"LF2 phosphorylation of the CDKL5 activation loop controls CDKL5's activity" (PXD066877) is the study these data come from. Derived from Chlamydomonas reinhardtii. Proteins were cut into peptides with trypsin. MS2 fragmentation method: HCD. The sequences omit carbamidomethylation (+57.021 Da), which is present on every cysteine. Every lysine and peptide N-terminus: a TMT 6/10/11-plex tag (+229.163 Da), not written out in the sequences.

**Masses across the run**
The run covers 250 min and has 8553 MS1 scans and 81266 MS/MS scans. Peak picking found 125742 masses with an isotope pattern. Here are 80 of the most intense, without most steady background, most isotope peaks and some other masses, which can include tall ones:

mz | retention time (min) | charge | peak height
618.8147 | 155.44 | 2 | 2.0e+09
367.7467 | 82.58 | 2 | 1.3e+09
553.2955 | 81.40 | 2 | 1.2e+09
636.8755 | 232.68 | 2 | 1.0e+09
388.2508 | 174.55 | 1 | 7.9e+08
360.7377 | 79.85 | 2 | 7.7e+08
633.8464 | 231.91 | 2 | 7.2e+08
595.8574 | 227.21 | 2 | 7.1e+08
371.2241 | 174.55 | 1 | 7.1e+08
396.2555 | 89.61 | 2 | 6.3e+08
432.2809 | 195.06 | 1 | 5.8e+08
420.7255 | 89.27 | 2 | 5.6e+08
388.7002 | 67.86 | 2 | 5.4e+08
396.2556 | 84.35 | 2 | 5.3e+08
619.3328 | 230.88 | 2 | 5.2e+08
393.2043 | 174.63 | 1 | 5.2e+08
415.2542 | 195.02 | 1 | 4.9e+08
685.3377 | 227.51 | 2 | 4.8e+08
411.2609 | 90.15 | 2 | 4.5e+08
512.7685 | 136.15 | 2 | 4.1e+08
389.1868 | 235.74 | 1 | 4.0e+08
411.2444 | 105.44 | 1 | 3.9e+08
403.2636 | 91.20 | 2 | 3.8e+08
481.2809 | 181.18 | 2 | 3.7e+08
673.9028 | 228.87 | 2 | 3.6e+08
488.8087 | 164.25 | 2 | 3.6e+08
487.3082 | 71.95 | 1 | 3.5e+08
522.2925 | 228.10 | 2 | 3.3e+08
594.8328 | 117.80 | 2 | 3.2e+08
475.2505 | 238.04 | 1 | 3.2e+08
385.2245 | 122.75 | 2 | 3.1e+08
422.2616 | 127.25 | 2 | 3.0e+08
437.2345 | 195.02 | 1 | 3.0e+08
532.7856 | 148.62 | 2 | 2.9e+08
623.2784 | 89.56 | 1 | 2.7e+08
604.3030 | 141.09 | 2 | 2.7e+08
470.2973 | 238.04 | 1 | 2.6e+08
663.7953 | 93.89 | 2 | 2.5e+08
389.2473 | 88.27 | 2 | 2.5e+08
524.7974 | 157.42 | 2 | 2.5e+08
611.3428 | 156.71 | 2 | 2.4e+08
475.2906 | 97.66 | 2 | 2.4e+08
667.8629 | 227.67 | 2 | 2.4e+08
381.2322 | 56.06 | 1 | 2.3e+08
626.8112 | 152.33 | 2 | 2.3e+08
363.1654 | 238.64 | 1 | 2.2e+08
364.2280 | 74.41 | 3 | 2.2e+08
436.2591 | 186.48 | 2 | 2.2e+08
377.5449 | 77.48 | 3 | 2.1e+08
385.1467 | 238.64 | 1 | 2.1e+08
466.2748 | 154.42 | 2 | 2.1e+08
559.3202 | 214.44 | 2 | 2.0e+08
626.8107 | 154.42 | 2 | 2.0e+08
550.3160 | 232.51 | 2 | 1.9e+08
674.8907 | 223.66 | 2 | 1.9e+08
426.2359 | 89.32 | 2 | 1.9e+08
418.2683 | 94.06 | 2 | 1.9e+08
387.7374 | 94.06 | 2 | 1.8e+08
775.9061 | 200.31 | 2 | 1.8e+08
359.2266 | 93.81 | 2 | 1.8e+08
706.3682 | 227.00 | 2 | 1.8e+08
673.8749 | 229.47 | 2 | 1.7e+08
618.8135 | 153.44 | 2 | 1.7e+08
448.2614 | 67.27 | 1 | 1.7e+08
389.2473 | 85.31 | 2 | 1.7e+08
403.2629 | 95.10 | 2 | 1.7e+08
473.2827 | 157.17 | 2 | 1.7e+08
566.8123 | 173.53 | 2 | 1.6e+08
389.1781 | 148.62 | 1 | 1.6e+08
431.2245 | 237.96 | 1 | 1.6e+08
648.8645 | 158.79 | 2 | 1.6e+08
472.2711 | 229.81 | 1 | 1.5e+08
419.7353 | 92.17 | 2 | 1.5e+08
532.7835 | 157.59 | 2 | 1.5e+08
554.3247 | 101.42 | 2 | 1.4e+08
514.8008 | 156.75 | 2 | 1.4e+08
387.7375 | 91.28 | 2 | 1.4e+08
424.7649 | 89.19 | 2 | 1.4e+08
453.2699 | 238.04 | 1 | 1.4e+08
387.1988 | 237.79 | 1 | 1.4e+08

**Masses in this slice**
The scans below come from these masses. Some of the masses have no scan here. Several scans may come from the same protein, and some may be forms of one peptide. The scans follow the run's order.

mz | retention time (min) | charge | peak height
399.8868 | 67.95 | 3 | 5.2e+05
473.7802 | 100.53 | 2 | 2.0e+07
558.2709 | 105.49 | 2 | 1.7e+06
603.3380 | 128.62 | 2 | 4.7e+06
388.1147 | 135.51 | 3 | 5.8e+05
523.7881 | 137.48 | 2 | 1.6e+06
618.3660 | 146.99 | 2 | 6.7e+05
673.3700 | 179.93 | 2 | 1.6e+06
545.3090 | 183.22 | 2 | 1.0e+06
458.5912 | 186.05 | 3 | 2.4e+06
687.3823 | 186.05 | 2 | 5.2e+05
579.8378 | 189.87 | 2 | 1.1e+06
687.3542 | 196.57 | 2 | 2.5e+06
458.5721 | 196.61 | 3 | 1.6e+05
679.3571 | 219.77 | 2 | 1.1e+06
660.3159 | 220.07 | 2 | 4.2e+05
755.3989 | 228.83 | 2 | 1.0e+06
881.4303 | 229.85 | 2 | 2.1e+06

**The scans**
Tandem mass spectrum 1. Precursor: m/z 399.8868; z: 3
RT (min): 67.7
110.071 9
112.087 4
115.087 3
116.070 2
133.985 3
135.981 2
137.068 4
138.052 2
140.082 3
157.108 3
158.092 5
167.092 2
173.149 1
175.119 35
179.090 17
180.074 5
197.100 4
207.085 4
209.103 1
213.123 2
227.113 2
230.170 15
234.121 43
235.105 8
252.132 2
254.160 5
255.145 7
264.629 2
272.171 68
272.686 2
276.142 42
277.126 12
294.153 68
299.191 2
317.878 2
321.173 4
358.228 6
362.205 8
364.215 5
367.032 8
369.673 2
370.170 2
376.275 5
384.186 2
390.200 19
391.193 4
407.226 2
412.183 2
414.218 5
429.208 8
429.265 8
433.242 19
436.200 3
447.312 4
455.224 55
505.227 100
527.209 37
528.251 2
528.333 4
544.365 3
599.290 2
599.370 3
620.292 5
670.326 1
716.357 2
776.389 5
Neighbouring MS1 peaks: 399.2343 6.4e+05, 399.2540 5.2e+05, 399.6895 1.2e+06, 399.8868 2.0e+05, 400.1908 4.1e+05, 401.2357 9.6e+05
Assignments:
- y1, 175.119
- y3, 391.193
- y4, 528.251
- y4++, 264.629
- y5, 599.290
- y6, 670.326
- b1, 358.228
- b2, 429.265
- b3, 528.333
- b4, 599.370
- y1-H2O, 157.108
- y1-NH3, 158.092
- immonium H, 110.071
- immonium R-NH3, 112.087
- intact tag, 230.170
Likeliest peptide: QAVAAHSER
P(correct): 0.90
Could also be: none
Protein: Aminotransferase class I/classII large domain-containing protein (CHLRE_01g034050v5, A0A2K3E6X1)

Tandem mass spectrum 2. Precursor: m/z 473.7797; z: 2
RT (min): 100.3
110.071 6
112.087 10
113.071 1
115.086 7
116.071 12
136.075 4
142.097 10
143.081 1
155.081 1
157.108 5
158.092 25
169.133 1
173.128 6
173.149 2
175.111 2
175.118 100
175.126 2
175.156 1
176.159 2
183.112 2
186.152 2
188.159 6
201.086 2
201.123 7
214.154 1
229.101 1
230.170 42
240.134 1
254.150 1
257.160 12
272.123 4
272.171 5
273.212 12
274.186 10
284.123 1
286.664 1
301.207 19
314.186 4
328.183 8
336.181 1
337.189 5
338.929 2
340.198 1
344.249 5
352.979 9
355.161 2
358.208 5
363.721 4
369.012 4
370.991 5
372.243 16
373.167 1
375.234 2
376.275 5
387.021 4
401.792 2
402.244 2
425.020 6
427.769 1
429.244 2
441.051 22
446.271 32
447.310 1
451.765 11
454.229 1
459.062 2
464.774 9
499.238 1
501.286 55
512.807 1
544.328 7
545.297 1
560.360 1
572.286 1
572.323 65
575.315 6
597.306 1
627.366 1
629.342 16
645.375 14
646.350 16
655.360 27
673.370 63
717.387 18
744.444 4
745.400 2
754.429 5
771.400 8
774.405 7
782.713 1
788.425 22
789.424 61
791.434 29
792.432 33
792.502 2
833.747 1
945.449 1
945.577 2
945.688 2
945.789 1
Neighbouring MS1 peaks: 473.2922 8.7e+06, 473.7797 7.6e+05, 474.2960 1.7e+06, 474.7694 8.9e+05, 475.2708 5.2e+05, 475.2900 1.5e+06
Assignments:
- y1, 175.118
- y2, 274.186
- y3, 375.234
- y4, 446.271
- y5, 575.315
- y6, 646.350
- b1, 301.207
- b2, 372.243
- b3, 501.286
- b4, 572.323
- b5, 673.370
- y1-H2O, 157.108
- y1-NH3, 158.092
- y2-NH3, 257.160
- y3-NH3, 358.208
- y4-NH3, 429.244
- b5-H2O, 655.360
- b6-H2O, 754.429
- a1, 273.212
- a2, 344.249
- a4, 544.328
- a5, 645.375
- precursor-H2O++, 464.774
- internal-TV-CO, 173.128
- internal-TV-H2O, 183.112
- internal-AE, 201.086
- internal-TV, 201.123
- internal-AEA, 272.123
- internal-AEAT, 373.167
- immonium R-NH3, 112.087
- intact tag, 230.170
Likeliest peptide: AAEATVR
P(correct): 0.99
Could also be: none
Protein: Cilia- and flagella-associated protein 99 (CFAP99, A8IUG5)

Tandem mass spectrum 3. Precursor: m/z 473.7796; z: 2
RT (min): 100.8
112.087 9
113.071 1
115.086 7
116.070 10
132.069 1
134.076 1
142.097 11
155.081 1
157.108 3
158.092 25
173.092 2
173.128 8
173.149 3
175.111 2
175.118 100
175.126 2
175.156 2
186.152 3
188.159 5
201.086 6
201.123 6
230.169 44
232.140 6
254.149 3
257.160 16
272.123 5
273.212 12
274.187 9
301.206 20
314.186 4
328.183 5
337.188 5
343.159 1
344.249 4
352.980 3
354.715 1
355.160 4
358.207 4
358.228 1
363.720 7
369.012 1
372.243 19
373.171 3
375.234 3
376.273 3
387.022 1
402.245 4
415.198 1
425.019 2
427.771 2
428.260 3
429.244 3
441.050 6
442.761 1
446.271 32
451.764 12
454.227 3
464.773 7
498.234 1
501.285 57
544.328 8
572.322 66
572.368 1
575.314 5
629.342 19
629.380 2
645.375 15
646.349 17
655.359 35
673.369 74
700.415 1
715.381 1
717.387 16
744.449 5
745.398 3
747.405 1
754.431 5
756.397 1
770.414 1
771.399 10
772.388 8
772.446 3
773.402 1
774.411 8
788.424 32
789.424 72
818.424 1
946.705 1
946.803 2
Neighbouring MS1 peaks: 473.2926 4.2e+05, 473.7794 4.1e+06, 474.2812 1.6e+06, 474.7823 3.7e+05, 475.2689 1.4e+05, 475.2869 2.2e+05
Same precursor as scan 2. Recurring here: that scan's b4, b5, y1, y2, y3, y4, y5 and y6.
Assignments:
- y1, 175.118
- y2, 274.187
- y3, 375.234
- y4, 446.271
- y5, 575.314
- y6, 646.349
- b1, 301.206
- b2, 372.243
- b3, 501.285
- b4, 572.322
- b5, 673.369
- y1-H2O, 157.108
- y1-NH3, 158.092
- y2-NH3, 257.160
- y3-NH3, 358.207
- y4-H2O, 428.260
- y4-NH3, 429.244
- b5-H2O, 655.359
- b6-H2O, 754.431
- a1, 273.212
- a2, 344.249
- a4, 544.328
- a5, 645.375
- precursor-H2O++, 464.773
- internal-AT-H2O, 155.081
- internal-AT, 173.092
- internal-TV-CO, 173.128
- internal-AE, 201.086
- internal-TV, 201.123
- internal-AEA, 272.123
- internal-AEAT, 373.171
- immonium R-NH3, 112.087
- intact tag, 230.169
Likeliest peptide: AAEATVR
P(correct): 0.99
Could also be: none
Protein: Cilia- and flagella-associated protein 99 (CFAP99, A8IUG5)

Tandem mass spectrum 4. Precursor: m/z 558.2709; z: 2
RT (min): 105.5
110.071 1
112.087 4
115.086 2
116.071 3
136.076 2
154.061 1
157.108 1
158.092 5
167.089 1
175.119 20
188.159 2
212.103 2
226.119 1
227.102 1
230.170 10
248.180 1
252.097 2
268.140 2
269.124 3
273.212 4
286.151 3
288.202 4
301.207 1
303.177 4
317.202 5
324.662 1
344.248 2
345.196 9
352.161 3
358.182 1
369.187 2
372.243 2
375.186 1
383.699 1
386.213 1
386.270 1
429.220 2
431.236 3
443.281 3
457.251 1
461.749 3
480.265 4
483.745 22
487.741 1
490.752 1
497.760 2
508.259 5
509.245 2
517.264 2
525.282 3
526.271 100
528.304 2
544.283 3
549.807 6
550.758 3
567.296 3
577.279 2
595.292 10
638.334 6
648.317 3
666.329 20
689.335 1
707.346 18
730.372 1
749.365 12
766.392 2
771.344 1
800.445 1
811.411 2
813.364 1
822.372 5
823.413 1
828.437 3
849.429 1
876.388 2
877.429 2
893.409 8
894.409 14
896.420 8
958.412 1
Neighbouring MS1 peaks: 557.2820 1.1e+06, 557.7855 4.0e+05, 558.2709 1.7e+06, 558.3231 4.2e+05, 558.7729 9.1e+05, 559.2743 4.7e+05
Assignments:
- y1, 175.119
- y2, 303.177
- y6, 771.344
- b1, 345.196
- b2, 508.259
- b3, 595.292
- b4, 666.329
- b5, 813.364
- y1-H2O, 157.108
- y1-NH3, 158.092
- y2-NH3, 286.151
- y3-CH4SO, 386.213
- y4-CH4SO, 457.251
- y5-CH4SO, 544.283
- y6-CH4SO, 707.346
- b3-H2O, 577.279
- b4-H2O, 648.317
- b5-CH4SO, 749.365
- b6-CH4SO, 877.429
- a1, 317.202
- a2, 480.265
- a3, 567.296
- a4, 638.334
- precursor-CH4SO++, 526.271
- immonium R-NH3, 112.087
- immonium Y, 136.076
- intact tag, 230.170
Likeliest peptide: DYSAM[Oxidation]QR
P(correct): 0.85
Could also be: something unlisted [0.15]
Protein: EF-hand domain-containing protein (CHLRE_13g562800v5, A0A2K3CZ36)

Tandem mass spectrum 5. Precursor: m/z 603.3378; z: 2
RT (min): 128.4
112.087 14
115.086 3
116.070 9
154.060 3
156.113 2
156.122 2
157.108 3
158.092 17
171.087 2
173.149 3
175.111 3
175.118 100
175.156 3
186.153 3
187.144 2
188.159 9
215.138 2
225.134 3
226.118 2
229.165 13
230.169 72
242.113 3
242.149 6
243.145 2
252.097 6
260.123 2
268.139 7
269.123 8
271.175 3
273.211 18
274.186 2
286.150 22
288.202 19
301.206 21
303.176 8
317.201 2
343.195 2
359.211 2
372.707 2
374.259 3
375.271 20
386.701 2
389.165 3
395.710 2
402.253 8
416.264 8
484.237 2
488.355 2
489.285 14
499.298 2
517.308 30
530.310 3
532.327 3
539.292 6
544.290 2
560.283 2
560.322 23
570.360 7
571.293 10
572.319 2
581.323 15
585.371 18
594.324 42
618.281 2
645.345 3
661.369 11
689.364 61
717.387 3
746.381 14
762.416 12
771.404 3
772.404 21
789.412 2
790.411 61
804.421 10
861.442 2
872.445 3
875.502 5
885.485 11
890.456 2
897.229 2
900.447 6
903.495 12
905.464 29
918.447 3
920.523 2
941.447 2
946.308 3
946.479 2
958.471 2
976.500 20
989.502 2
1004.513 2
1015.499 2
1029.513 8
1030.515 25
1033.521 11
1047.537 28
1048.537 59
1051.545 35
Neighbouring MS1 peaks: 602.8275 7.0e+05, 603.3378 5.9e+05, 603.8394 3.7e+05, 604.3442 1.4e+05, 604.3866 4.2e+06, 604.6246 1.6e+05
Assignments:
- y1, 175.118
- y2, 303.176
- y3, 416.264
- y4, 517.308
- y6, 717.387
- y7, 804.421
- y8, 905.464
- b1, 301.206
- b2, 402.253
- b3, 489.285
- b4, 560.322
- b5, 689.364
- b6, 790.411
- b7, 903.495
- y1-H2O, 157.108
- y1-NH3, 158.092
- y2-NH3, 286.150
- y4-H2O, 499.298
- b6-H2O, 772.404
- b7-H2O, 885.485
- a1, 273.211
- a2, 374.259
- a4, 532.327
- a5, 661.369
- a6, 762.416
- a7, 875.502
- internal-TI-CO, 187.144
- internal-TI, 215.138
- internal-TSA-H2O, 242.113
- internal-IQ, 242.149
- internal-TSA, 260.123
- internal-TIQ, 343.195
- internal-TSAE, 389.165
- immonium R-NH3, 112.087
- intact tag, 230.169
Likeliest peptide: ATSAETIQR
P(correct): 0.99
Could also be: none
Protein: Cilia- and flagella-associated protein 99 (CFAP99, A8IUG5)

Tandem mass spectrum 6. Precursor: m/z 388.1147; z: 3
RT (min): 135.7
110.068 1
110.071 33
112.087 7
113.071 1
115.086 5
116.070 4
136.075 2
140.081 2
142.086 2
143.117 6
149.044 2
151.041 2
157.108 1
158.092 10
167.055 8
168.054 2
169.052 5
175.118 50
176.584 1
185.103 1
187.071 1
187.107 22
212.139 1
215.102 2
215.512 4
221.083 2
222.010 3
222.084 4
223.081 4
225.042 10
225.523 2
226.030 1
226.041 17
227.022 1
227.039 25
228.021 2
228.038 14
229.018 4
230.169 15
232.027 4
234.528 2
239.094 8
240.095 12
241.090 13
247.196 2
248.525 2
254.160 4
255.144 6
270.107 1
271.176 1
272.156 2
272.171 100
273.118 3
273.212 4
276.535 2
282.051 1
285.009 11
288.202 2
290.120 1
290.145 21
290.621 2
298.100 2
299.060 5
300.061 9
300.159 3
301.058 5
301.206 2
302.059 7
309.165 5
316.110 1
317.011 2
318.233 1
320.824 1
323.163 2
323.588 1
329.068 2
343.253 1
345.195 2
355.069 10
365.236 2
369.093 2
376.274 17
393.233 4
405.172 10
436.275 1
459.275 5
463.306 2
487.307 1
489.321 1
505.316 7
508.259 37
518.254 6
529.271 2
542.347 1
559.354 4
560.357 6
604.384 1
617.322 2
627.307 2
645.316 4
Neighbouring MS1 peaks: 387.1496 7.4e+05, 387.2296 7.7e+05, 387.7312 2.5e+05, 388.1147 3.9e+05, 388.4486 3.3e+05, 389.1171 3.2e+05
Assignments: no ion series assigned
Likeliest peptide: no peptide assigned

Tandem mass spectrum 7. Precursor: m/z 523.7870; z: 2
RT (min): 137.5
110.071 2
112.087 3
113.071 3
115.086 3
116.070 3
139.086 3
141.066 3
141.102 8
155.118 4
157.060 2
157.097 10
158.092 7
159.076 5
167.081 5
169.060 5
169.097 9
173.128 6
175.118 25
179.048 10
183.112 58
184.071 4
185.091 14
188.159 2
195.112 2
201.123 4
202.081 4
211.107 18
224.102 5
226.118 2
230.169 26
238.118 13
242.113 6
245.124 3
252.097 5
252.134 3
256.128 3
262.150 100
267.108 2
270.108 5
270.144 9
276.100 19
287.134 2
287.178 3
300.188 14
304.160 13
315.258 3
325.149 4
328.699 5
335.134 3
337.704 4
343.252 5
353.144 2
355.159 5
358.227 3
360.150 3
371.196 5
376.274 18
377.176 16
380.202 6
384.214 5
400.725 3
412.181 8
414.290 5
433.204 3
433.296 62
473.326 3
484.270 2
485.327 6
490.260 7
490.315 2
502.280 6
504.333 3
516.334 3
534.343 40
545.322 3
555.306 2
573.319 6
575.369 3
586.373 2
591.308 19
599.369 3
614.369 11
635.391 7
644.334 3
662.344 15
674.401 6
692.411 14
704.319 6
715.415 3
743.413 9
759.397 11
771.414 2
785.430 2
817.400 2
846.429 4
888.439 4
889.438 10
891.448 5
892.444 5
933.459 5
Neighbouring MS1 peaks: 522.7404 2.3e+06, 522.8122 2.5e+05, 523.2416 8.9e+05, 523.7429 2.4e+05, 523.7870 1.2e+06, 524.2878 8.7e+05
Assignments:
- y1, 175.118
- y2, 304.160
- y3, 433.204
- y6, 704.319
- b1, 343.252
- b2, 414.290
- b3, 485.327
- b4, 614.369
- b5, 743.413
- y1-NH3, 158.092
- y2-NH3, 287.134
- a1, 315.258
- a4, 586.373
- a5, 715.415
- immonium R-NH3, 112.087
- intact tag, 230.169
Likeliest peptide: LAAEEER
P(correct): 0.90
Could also be: none
Protein: Cilia- and flagella-associated protein 99 (CFAP99, A8IUG5)

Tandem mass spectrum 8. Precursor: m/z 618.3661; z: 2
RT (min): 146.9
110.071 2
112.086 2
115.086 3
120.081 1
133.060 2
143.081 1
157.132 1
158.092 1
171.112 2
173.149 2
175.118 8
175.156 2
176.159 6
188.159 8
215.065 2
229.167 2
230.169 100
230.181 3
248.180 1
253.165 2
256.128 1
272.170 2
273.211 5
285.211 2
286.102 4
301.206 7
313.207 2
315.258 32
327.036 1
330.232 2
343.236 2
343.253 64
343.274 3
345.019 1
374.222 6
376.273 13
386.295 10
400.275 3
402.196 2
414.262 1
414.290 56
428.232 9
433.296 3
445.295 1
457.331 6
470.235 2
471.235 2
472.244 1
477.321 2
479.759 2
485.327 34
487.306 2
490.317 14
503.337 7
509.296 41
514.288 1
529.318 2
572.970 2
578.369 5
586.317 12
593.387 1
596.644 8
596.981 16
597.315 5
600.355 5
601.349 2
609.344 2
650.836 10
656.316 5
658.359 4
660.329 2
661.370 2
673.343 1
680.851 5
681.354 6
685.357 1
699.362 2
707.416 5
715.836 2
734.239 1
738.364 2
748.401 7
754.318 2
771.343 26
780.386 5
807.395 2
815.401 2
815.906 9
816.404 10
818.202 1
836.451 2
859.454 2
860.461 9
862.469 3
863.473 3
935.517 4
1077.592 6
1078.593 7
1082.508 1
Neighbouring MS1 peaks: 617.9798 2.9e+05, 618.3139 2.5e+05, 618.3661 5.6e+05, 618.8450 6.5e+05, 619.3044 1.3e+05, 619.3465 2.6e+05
Assignments:
- y1, 376.273
- y2, 477.321
- y3, 578.369
- y4, 707.416
- y5, 836.451
- y6, 935.517
- b1, 301.206
- b2, 400.275
- b3, 529.318
- b4, 658.359
- b6, 860.461
- a1, 273.211
- intact tag, 230.169
Likeliest peptide: AVEETTK
P(correct): 0.90
Could also be: none
Protein: V-SNARE coiled-coil homology domain-containing protein (CHLRE_12g558250v5, A0A2K3D5P0)

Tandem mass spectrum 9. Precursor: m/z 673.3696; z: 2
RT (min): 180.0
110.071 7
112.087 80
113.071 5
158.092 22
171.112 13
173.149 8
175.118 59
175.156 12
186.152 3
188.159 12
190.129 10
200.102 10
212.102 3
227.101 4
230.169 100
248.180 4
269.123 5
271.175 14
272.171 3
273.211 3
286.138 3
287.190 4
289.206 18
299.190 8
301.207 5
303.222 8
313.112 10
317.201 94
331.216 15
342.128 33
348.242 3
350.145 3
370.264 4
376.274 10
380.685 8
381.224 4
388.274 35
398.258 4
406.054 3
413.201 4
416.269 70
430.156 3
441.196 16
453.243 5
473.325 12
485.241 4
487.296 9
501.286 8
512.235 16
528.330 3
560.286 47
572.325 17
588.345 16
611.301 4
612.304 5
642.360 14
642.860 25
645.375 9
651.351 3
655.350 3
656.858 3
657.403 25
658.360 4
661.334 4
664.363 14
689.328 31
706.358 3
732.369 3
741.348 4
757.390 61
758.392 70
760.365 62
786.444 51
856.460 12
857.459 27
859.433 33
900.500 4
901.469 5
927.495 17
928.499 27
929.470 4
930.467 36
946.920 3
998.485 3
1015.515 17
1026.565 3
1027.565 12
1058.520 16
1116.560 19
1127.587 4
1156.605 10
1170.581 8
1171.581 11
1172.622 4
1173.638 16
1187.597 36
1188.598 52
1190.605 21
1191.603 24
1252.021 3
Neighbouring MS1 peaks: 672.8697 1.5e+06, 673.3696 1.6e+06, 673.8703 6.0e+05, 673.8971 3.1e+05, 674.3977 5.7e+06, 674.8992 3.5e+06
Assignments:
- y1, 175.118
- y4, 487.296
- y6, 657.403
- y7, 786.444
- y8, 901.469
- y9, 1015.515
- b1, 331.216
- b3, 560.286
- b4, 689.328
- b5, 760.365
- b6, 859.433
- b7, 930.467
- b8, 1058.520
- y1-NH3, 158.092
- y2-NH3, 271.175
- y9-NH3, 998.485
- a1, 303.222
- a4, 661.334
- a5, 732.369
- precursor-H2O++, 664.363
- internal-NDEA, 430.156
- immonium R-NH3, 112.087
- intact tag, 230.169
Likeliest peptide: TNDEAVAQLR
P(correct): 0.99
Could also be: none
Protein: Uncharacterized protein (CHLRE_12g547150v5, A0A2K3D6H0)

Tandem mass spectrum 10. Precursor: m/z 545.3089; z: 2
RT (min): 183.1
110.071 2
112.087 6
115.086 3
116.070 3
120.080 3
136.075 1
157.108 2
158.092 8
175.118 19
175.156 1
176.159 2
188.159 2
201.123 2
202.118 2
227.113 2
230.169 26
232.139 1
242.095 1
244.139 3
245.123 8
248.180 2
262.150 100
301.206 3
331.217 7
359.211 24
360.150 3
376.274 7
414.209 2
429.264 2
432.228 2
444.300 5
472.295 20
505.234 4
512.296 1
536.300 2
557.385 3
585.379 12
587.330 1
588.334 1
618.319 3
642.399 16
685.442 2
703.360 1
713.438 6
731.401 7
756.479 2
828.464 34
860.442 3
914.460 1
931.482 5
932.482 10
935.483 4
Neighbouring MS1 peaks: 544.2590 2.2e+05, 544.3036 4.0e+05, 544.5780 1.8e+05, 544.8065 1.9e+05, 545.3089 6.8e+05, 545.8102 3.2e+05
Assignments:
- y1, 175.118
- y2, 262.150
- y5, 505.234
- y6, 618.319
- y7, 731.401
- b1, 359.211
- b2, 472.295
- b3, 585.379
- b4, 642.399
- b5, 713.438
- b6, 828.464
- y1-H2O, 157.108
- y1-NH3, 158.092
- y2-H2O, 244.139
- y2-NH3, 245.123
- y3-NH3, 360.150
- a1, 331.217
- a2, 444.300
- a3, 557.385
- a5, 685.442
- precursor-H2O++, 536.300
- immonium R-NH3, 112.087
- intact tag, 230.169
Likeliest peptide: ELLGADSR
P(correct): 0.99
Could also be: none
Protein: EF-hand domain-containing protein (CHLRE_13g562800v5, A0A2K3CZ36)

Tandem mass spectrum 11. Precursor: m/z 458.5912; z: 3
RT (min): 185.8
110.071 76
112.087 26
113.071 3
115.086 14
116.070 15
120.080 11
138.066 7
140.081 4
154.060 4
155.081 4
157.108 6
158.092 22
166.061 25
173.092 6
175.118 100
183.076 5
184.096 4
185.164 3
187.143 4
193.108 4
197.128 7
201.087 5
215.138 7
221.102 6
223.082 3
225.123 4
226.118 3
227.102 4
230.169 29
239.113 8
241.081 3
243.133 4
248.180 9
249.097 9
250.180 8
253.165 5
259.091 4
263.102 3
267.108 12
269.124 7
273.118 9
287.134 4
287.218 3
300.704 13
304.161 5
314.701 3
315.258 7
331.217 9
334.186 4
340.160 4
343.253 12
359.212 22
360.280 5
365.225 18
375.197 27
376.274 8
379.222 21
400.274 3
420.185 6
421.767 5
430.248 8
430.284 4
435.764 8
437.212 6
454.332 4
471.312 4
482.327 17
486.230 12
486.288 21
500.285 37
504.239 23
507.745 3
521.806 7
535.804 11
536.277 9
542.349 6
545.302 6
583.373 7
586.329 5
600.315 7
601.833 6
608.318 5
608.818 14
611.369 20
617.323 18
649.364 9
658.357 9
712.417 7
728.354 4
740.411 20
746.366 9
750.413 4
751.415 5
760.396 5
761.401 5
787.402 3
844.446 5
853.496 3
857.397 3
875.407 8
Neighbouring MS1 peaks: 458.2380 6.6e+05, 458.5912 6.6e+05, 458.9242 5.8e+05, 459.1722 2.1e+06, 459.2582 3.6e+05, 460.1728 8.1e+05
Assignments:
- y1, 175.118
- y2, 304.161
- y3, 375.197
- y4, 504.239
- y5, 617.323
- y6, 746.366
- y7, 875.407
- b1, 343.253
- b2++, 250.180
- b3++, 314.701
- b4++, 379.222
- b5++, 435.764
- b6++, 500.285
- b7++, 535.804
- y1-H2O, 157.108
- y1-NH3, 158.092
- y2-NH3, 287.134
- y4-H2O, 486.230
- y6-H2O, 728.354
- y7-H2O, 857.397
- y8-NH3++, 507.745
- b2-NH3, 482.327
- b3-NH3, 611.369
- b4-NH3, 740.411
- b5-NH3, 853.496
- a1, 315.258
- immonium R-NH3, 112.087
- intact tag, 230.169
Likeliest peptide: IREELEAER
P(correct): 0.99
Could also be: none
Protein: Cilia- and flagella-associated protein 99 (CFAP99, A8IUG5)

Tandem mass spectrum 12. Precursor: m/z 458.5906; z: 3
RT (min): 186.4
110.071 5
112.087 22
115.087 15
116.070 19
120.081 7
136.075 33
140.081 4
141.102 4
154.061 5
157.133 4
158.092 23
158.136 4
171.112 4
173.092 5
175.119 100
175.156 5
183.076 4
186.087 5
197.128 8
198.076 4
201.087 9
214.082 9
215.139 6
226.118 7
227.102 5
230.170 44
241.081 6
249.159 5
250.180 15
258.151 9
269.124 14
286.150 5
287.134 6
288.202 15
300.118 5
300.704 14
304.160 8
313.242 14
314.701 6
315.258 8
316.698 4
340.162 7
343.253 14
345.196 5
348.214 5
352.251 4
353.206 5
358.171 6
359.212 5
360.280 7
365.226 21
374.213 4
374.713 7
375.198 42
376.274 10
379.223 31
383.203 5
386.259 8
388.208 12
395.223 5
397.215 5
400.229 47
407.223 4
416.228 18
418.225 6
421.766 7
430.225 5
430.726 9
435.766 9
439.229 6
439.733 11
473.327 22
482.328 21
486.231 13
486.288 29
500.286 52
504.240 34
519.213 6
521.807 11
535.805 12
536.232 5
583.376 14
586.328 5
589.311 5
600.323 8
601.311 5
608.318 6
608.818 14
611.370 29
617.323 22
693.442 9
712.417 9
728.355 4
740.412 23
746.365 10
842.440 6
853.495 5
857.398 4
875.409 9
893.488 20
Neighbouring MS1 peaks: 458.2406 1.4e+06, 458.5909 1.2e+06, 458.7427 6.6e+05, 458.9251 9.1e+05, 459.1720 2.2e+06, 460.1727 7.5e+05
The same precursor as scan 11. Shared peaks include that scan's b7++, y1, y2, y3, y4, y5, y6 and y7.
Assignments:
- y1, 175.119
- y2, 304.160
- y3, 375.198
- y4, 504.240
- y5, 617.323
- y6, 746.365
- y7, 875.409
- b1, 343.253
- b2++, 250.180
- b3++, 314.701
- b4++, 379.223
- b5++, 435.766
- b6++, 500.286
- b7++, 535.805
- b8++, 600.323
- y1-NH3, 158.092
- y2-H2O, 286.150
- y2-NH3, 287.134
- y3-NH3, 358.171
- y4-H2O, 486.231
- y6-H2O, 728.355
- y7-H2O, 857.398
- b2-NH3, 482.328
- b3-NH3, 611.370
- b4-NH3, 740.412
- b5-NH3, 853.495
- a1, 315.258
- internal-EA-CO, 173.092
- internal-EA-H2O, 183.076
- internal-EA, 201.087
- immonium R-NH3, 112.087
- intact tag, 230.170
Likeliest peptide: IREELEAER
P(correct): 0.99
Could also be: none
Protein: Cilia- and flagella-associated protein 99 (CFAP99, A8IUG5)

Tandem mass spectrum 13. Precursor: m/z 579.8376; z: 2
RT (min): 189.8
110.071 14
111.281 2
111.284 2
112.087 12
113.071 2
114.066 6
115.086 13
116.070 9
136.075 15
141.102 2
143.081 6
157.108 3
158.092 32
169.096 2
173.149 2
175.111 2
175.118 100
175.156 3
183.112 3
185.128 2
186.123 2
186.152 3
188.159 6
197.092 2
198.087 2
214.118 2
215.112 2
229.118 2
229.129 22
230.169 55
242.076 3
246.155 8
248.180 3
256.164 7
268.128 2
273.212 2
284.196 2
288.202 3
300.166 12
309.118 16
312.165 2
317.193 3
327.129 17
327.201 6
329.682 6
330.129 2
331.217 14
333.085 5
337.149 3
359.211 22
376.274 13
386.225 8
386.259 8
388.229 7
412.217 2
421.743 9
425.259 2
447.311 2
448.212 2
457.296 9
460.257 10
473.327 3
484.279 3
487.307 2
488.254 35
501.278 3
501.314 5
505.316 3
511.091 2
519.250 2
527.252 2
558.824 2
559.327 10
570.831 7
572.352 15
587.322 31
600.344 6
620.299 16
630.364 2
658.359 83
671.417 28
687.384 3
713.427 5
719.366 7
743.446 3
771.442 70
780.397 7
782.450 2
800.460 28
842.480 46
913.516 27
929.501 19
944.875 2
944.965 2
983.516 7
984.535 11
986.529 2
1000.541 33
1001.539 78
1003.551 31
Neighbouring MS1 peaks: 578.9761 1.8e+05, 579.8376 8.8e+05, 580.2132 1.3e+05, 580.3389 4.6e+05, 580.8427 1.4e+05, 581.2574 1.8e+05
Assignments:
- y1, 175.118
- y2, 246.155
- y3, 317.193
- y4, 388.229
- y5, 501.314
- y6, 572.352
- y7, 671.417
- y8, 800.460
- b1, 359.211
- b2, 488.254
- b3, 587.322
- b4, 658.359
- b5, 771.442
- b6, 842.480
- b7, 913.516
- y1-H2O, 157.108
- y1-NH3, 158.092
- y2-NH3, 229.129
- y3-NH3, 300.166
- y8-H2O, 782.450
- a1, 331.217
- a2, 460.257
- a3, 559.327
- a4, 630.364
- a5, 743.446
- precursor-H2O++, 570.831
- internal-AA-CO, 115.086
- internal-AA, 143.081
- internal-AL, 185.128
- internal-AAA, 214.118
- internal-EV, 229.118
- internal-ALA, 256.164
- internal-VAL, 284.196
- internal-ALAA, 327.201
- immonium R-NH3, 112.087
- intact tag, 230.169
Likeliest peptide: EEVALAAAR
P(correct): 0.99
Could also be: none
Protein: Cilia- and flagella-associated protein 99 (CFAP99, A8IUG5)

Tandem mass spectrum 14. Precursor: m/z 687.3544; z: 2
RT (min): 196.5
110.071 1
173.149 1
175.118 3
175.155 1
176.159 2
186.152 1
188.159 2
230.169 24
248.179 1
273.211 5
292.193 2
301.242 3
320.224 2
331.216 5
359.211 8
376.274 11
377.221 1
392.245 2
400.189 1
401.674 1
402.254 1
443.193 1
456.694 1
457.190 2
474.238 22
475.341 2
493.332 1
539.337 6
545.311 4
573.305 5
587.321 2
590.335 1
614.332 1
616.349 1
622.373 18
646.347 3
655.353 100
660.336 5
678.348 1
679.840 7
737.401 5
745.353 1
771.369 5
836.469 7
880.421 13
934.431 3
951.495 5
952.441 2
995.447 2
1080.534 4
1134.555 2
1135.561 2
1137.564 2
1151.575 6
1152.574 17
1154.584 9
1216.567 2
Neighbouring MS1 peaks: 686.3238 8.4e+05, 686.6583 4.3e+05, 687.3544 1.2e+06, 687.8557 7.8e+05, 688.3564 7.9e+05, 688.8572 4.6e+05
Assignments:
- y1, 376.274
- y2, 539.337
- b1, 359.211
- b2, 474.238
- b3, 573.305
- y3-CH4SO, 622.373
- y4-CH4SO, 737.401
- y5-CH4SO, 836.469
- y6-CH4SO, 951.495
- b5-CH4SO, 771.369
- b6-CH4SO, 934.431
- a1, 331.216
- a3, 545.311
- precursor-CH4SO++, 655.353
- precursor-H2O++, 678.348
- intact tag, 230.169
Likeliest peptide: EDVDM[Oxidation]YK
P(correct): 0.98
Could also be: none
Protein: Cilia- and flagella-associated protein 99 (CFAP99, A8IUG5)

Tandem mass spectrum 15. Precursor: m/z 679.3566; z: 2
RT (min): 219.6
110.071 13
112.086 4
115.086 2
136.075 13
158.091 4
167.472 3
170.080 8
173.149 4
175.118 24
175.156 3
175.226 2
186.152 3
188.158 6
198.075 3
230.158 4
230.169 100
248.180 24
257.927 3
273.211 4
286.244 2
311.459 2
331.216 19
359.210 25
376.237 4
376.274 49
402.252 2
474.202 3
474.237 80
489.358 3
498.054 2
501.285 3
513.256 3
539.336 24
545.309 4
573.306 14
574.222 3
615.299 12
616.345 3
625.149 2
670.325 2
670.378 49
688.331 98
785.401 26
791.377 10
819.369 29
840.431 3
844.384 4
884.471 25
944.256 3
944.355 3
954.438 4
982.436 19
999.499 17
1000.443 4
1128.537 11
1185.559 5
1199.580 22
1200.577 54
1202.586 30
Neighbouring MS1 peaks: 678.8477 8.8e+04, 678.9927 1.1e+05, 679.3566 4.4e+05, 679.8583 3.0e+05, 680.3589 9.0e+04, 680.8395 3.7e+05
Relative to scan 14, this peptide measures about 16.00 Da lighter. Shared peaks include scan 14's b1, b2, b3, y1 and y2.
Assignments:
- y1, 376.274
- y2, 539.336
- y3, 670.378
- y4, 785.401
- y5, 884.471
- y6, 999.499
- b1, 359.210
- b2, 474.237
- b3, 573.306
- b4, 688.331
- b5, 819.369
- b6, 982.436
- b4-H2O, 670.325
- a1, 331.216
- a3, 545.309
- a5, 791.377
- a6, 954.438
- immonium Y, 136.075
- intact tag, 230.169
Likeliest peptide: EDVDMYK
P(correct): 0.99
Could also be: none
Protein: Cilia- and flagella-associated protein 99 (CFAP99, A8IUG5)

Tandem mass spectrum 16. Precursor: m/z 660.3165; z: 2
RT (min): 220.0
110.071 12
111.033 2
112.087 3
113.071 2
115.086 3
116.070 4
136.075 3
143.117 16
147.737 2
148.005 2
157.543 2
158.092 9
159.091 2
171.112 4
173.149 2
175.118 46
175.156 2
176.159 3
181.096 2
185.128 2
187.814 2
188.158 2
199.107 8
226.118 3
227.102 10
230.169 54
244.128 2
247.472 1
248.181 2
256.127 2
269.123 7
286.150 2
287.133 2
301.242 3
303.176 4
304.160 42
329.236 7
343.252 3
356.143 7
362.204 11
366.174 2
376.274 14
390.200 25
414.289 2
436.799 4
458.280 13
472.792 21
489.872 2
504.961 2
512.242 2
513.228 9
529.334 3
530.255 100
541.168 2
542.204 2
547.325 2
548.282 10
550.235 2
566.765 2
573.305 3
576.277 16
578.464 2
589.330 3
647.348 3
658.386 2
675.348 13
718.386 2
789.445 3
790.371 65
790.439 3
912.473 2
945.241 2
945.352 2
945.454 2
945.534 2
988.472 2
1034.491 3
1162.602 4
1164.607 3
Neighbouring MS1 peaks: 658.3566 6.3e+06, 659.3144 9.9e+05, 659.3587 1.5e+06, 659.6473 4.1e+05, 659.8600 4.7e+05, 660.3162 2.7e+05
Assignments:
- y1, 175.118
- y2, 304.160
- y4, 530.255
- b1, 390.200
- b2, 576.277
- b3, 675.348
- b4, 790.371
- y1-NH3, 158.092
- y2-H2O, 286.150
- y2-NH3, 287.133
- y4-H2O, 512.242
- y4-NH3, 513.228
- a1, 362.204
- a2, 548.282
- a3, 647.348
- internal-PE-CO, 199.107
- internal-PE, 227.102
- internal-PEE, 356.143
- immonium R-NH3, 112.087
- immonium W, 159.091
- intact tag, 230.169
Likeliest peptide: CWVDPEER
P(correct): 0.75
Could also be: something unlisted [0.25]
Protein: Uncharacterized protein (CHLRE_12g555378v5, A0A2K3D742), if the peptide is right

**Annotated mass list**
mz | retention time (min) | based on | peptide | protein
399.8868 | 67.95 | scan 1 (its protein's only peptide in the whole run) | QAVAAHSER | Aminotransferase class I/classII large domain-containing protein (A0A2K3E6X1) (rests on one peptide)
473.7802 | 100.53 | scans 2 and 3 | AAEATVR | CFAP99
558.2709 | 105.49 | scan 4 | DYSAM[Oxidation]QR | EF-hand domain-containing protein (A0A2K3CZ36)
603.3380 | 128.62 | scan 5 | ATSAETIQR | CFAP99
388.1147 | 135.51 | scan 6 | not assigned | -
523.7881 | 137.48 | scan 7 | LAAEEER | CFAP99
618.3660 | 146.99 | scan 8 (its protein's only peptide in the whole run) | AVEETTK | V-SNARE coiled-coil homology domain-containing protein (A0A2K3D5P0) (rests on one peptide)
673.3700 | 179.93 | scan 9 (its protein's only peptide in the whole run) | TNDEAVAQLR | Uncharacterized protein (A0A2K3D6H0) (rests on one peptide)
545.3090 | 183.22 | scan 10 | ELLGADSR | EF-hand domain-containing protein (A0A2K3CZ36)
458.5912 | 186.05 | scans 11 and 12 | IREELEAER | CFAP99
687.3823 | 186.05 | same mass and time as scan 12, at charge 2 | IREELEAER | CFAP99
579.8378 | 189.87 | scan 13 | EEVALAAAR | CFAP99
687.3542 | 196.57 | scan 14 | EDVDM[Oxidation]YK | CFAP99
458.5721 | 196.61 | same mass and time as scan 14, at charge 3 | EDVDM[Oxidation]YK | CFAP99
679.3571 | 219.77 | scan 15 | EDVDMYK | CFAP99
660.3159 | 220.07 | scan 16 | CWVDPEER (uncertain) | Uncharacterized protein (A0A2K3D742), if the peptide is right
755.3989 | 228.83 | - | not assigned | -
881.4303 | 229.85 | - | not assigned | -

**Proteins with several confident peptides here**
- Scans 2, 3, 5, 7, 11, 12, 13, 14 and 15: 6 peptides of Cilia- and flagella-associated protein 99 (CFAP99, A8IUG5). These scans cover residues 117-123, 272-280, 311-319, 479-485, 603-611 and 756-762 of its 795 residues.
- Scans 4 and 10: 2 peptides of EF-hand domain-containing protein (CHLRE_13g562800v5, A0A2K3CZ36). These scans cover residues 913-919 and 960-967 of its 999 residues.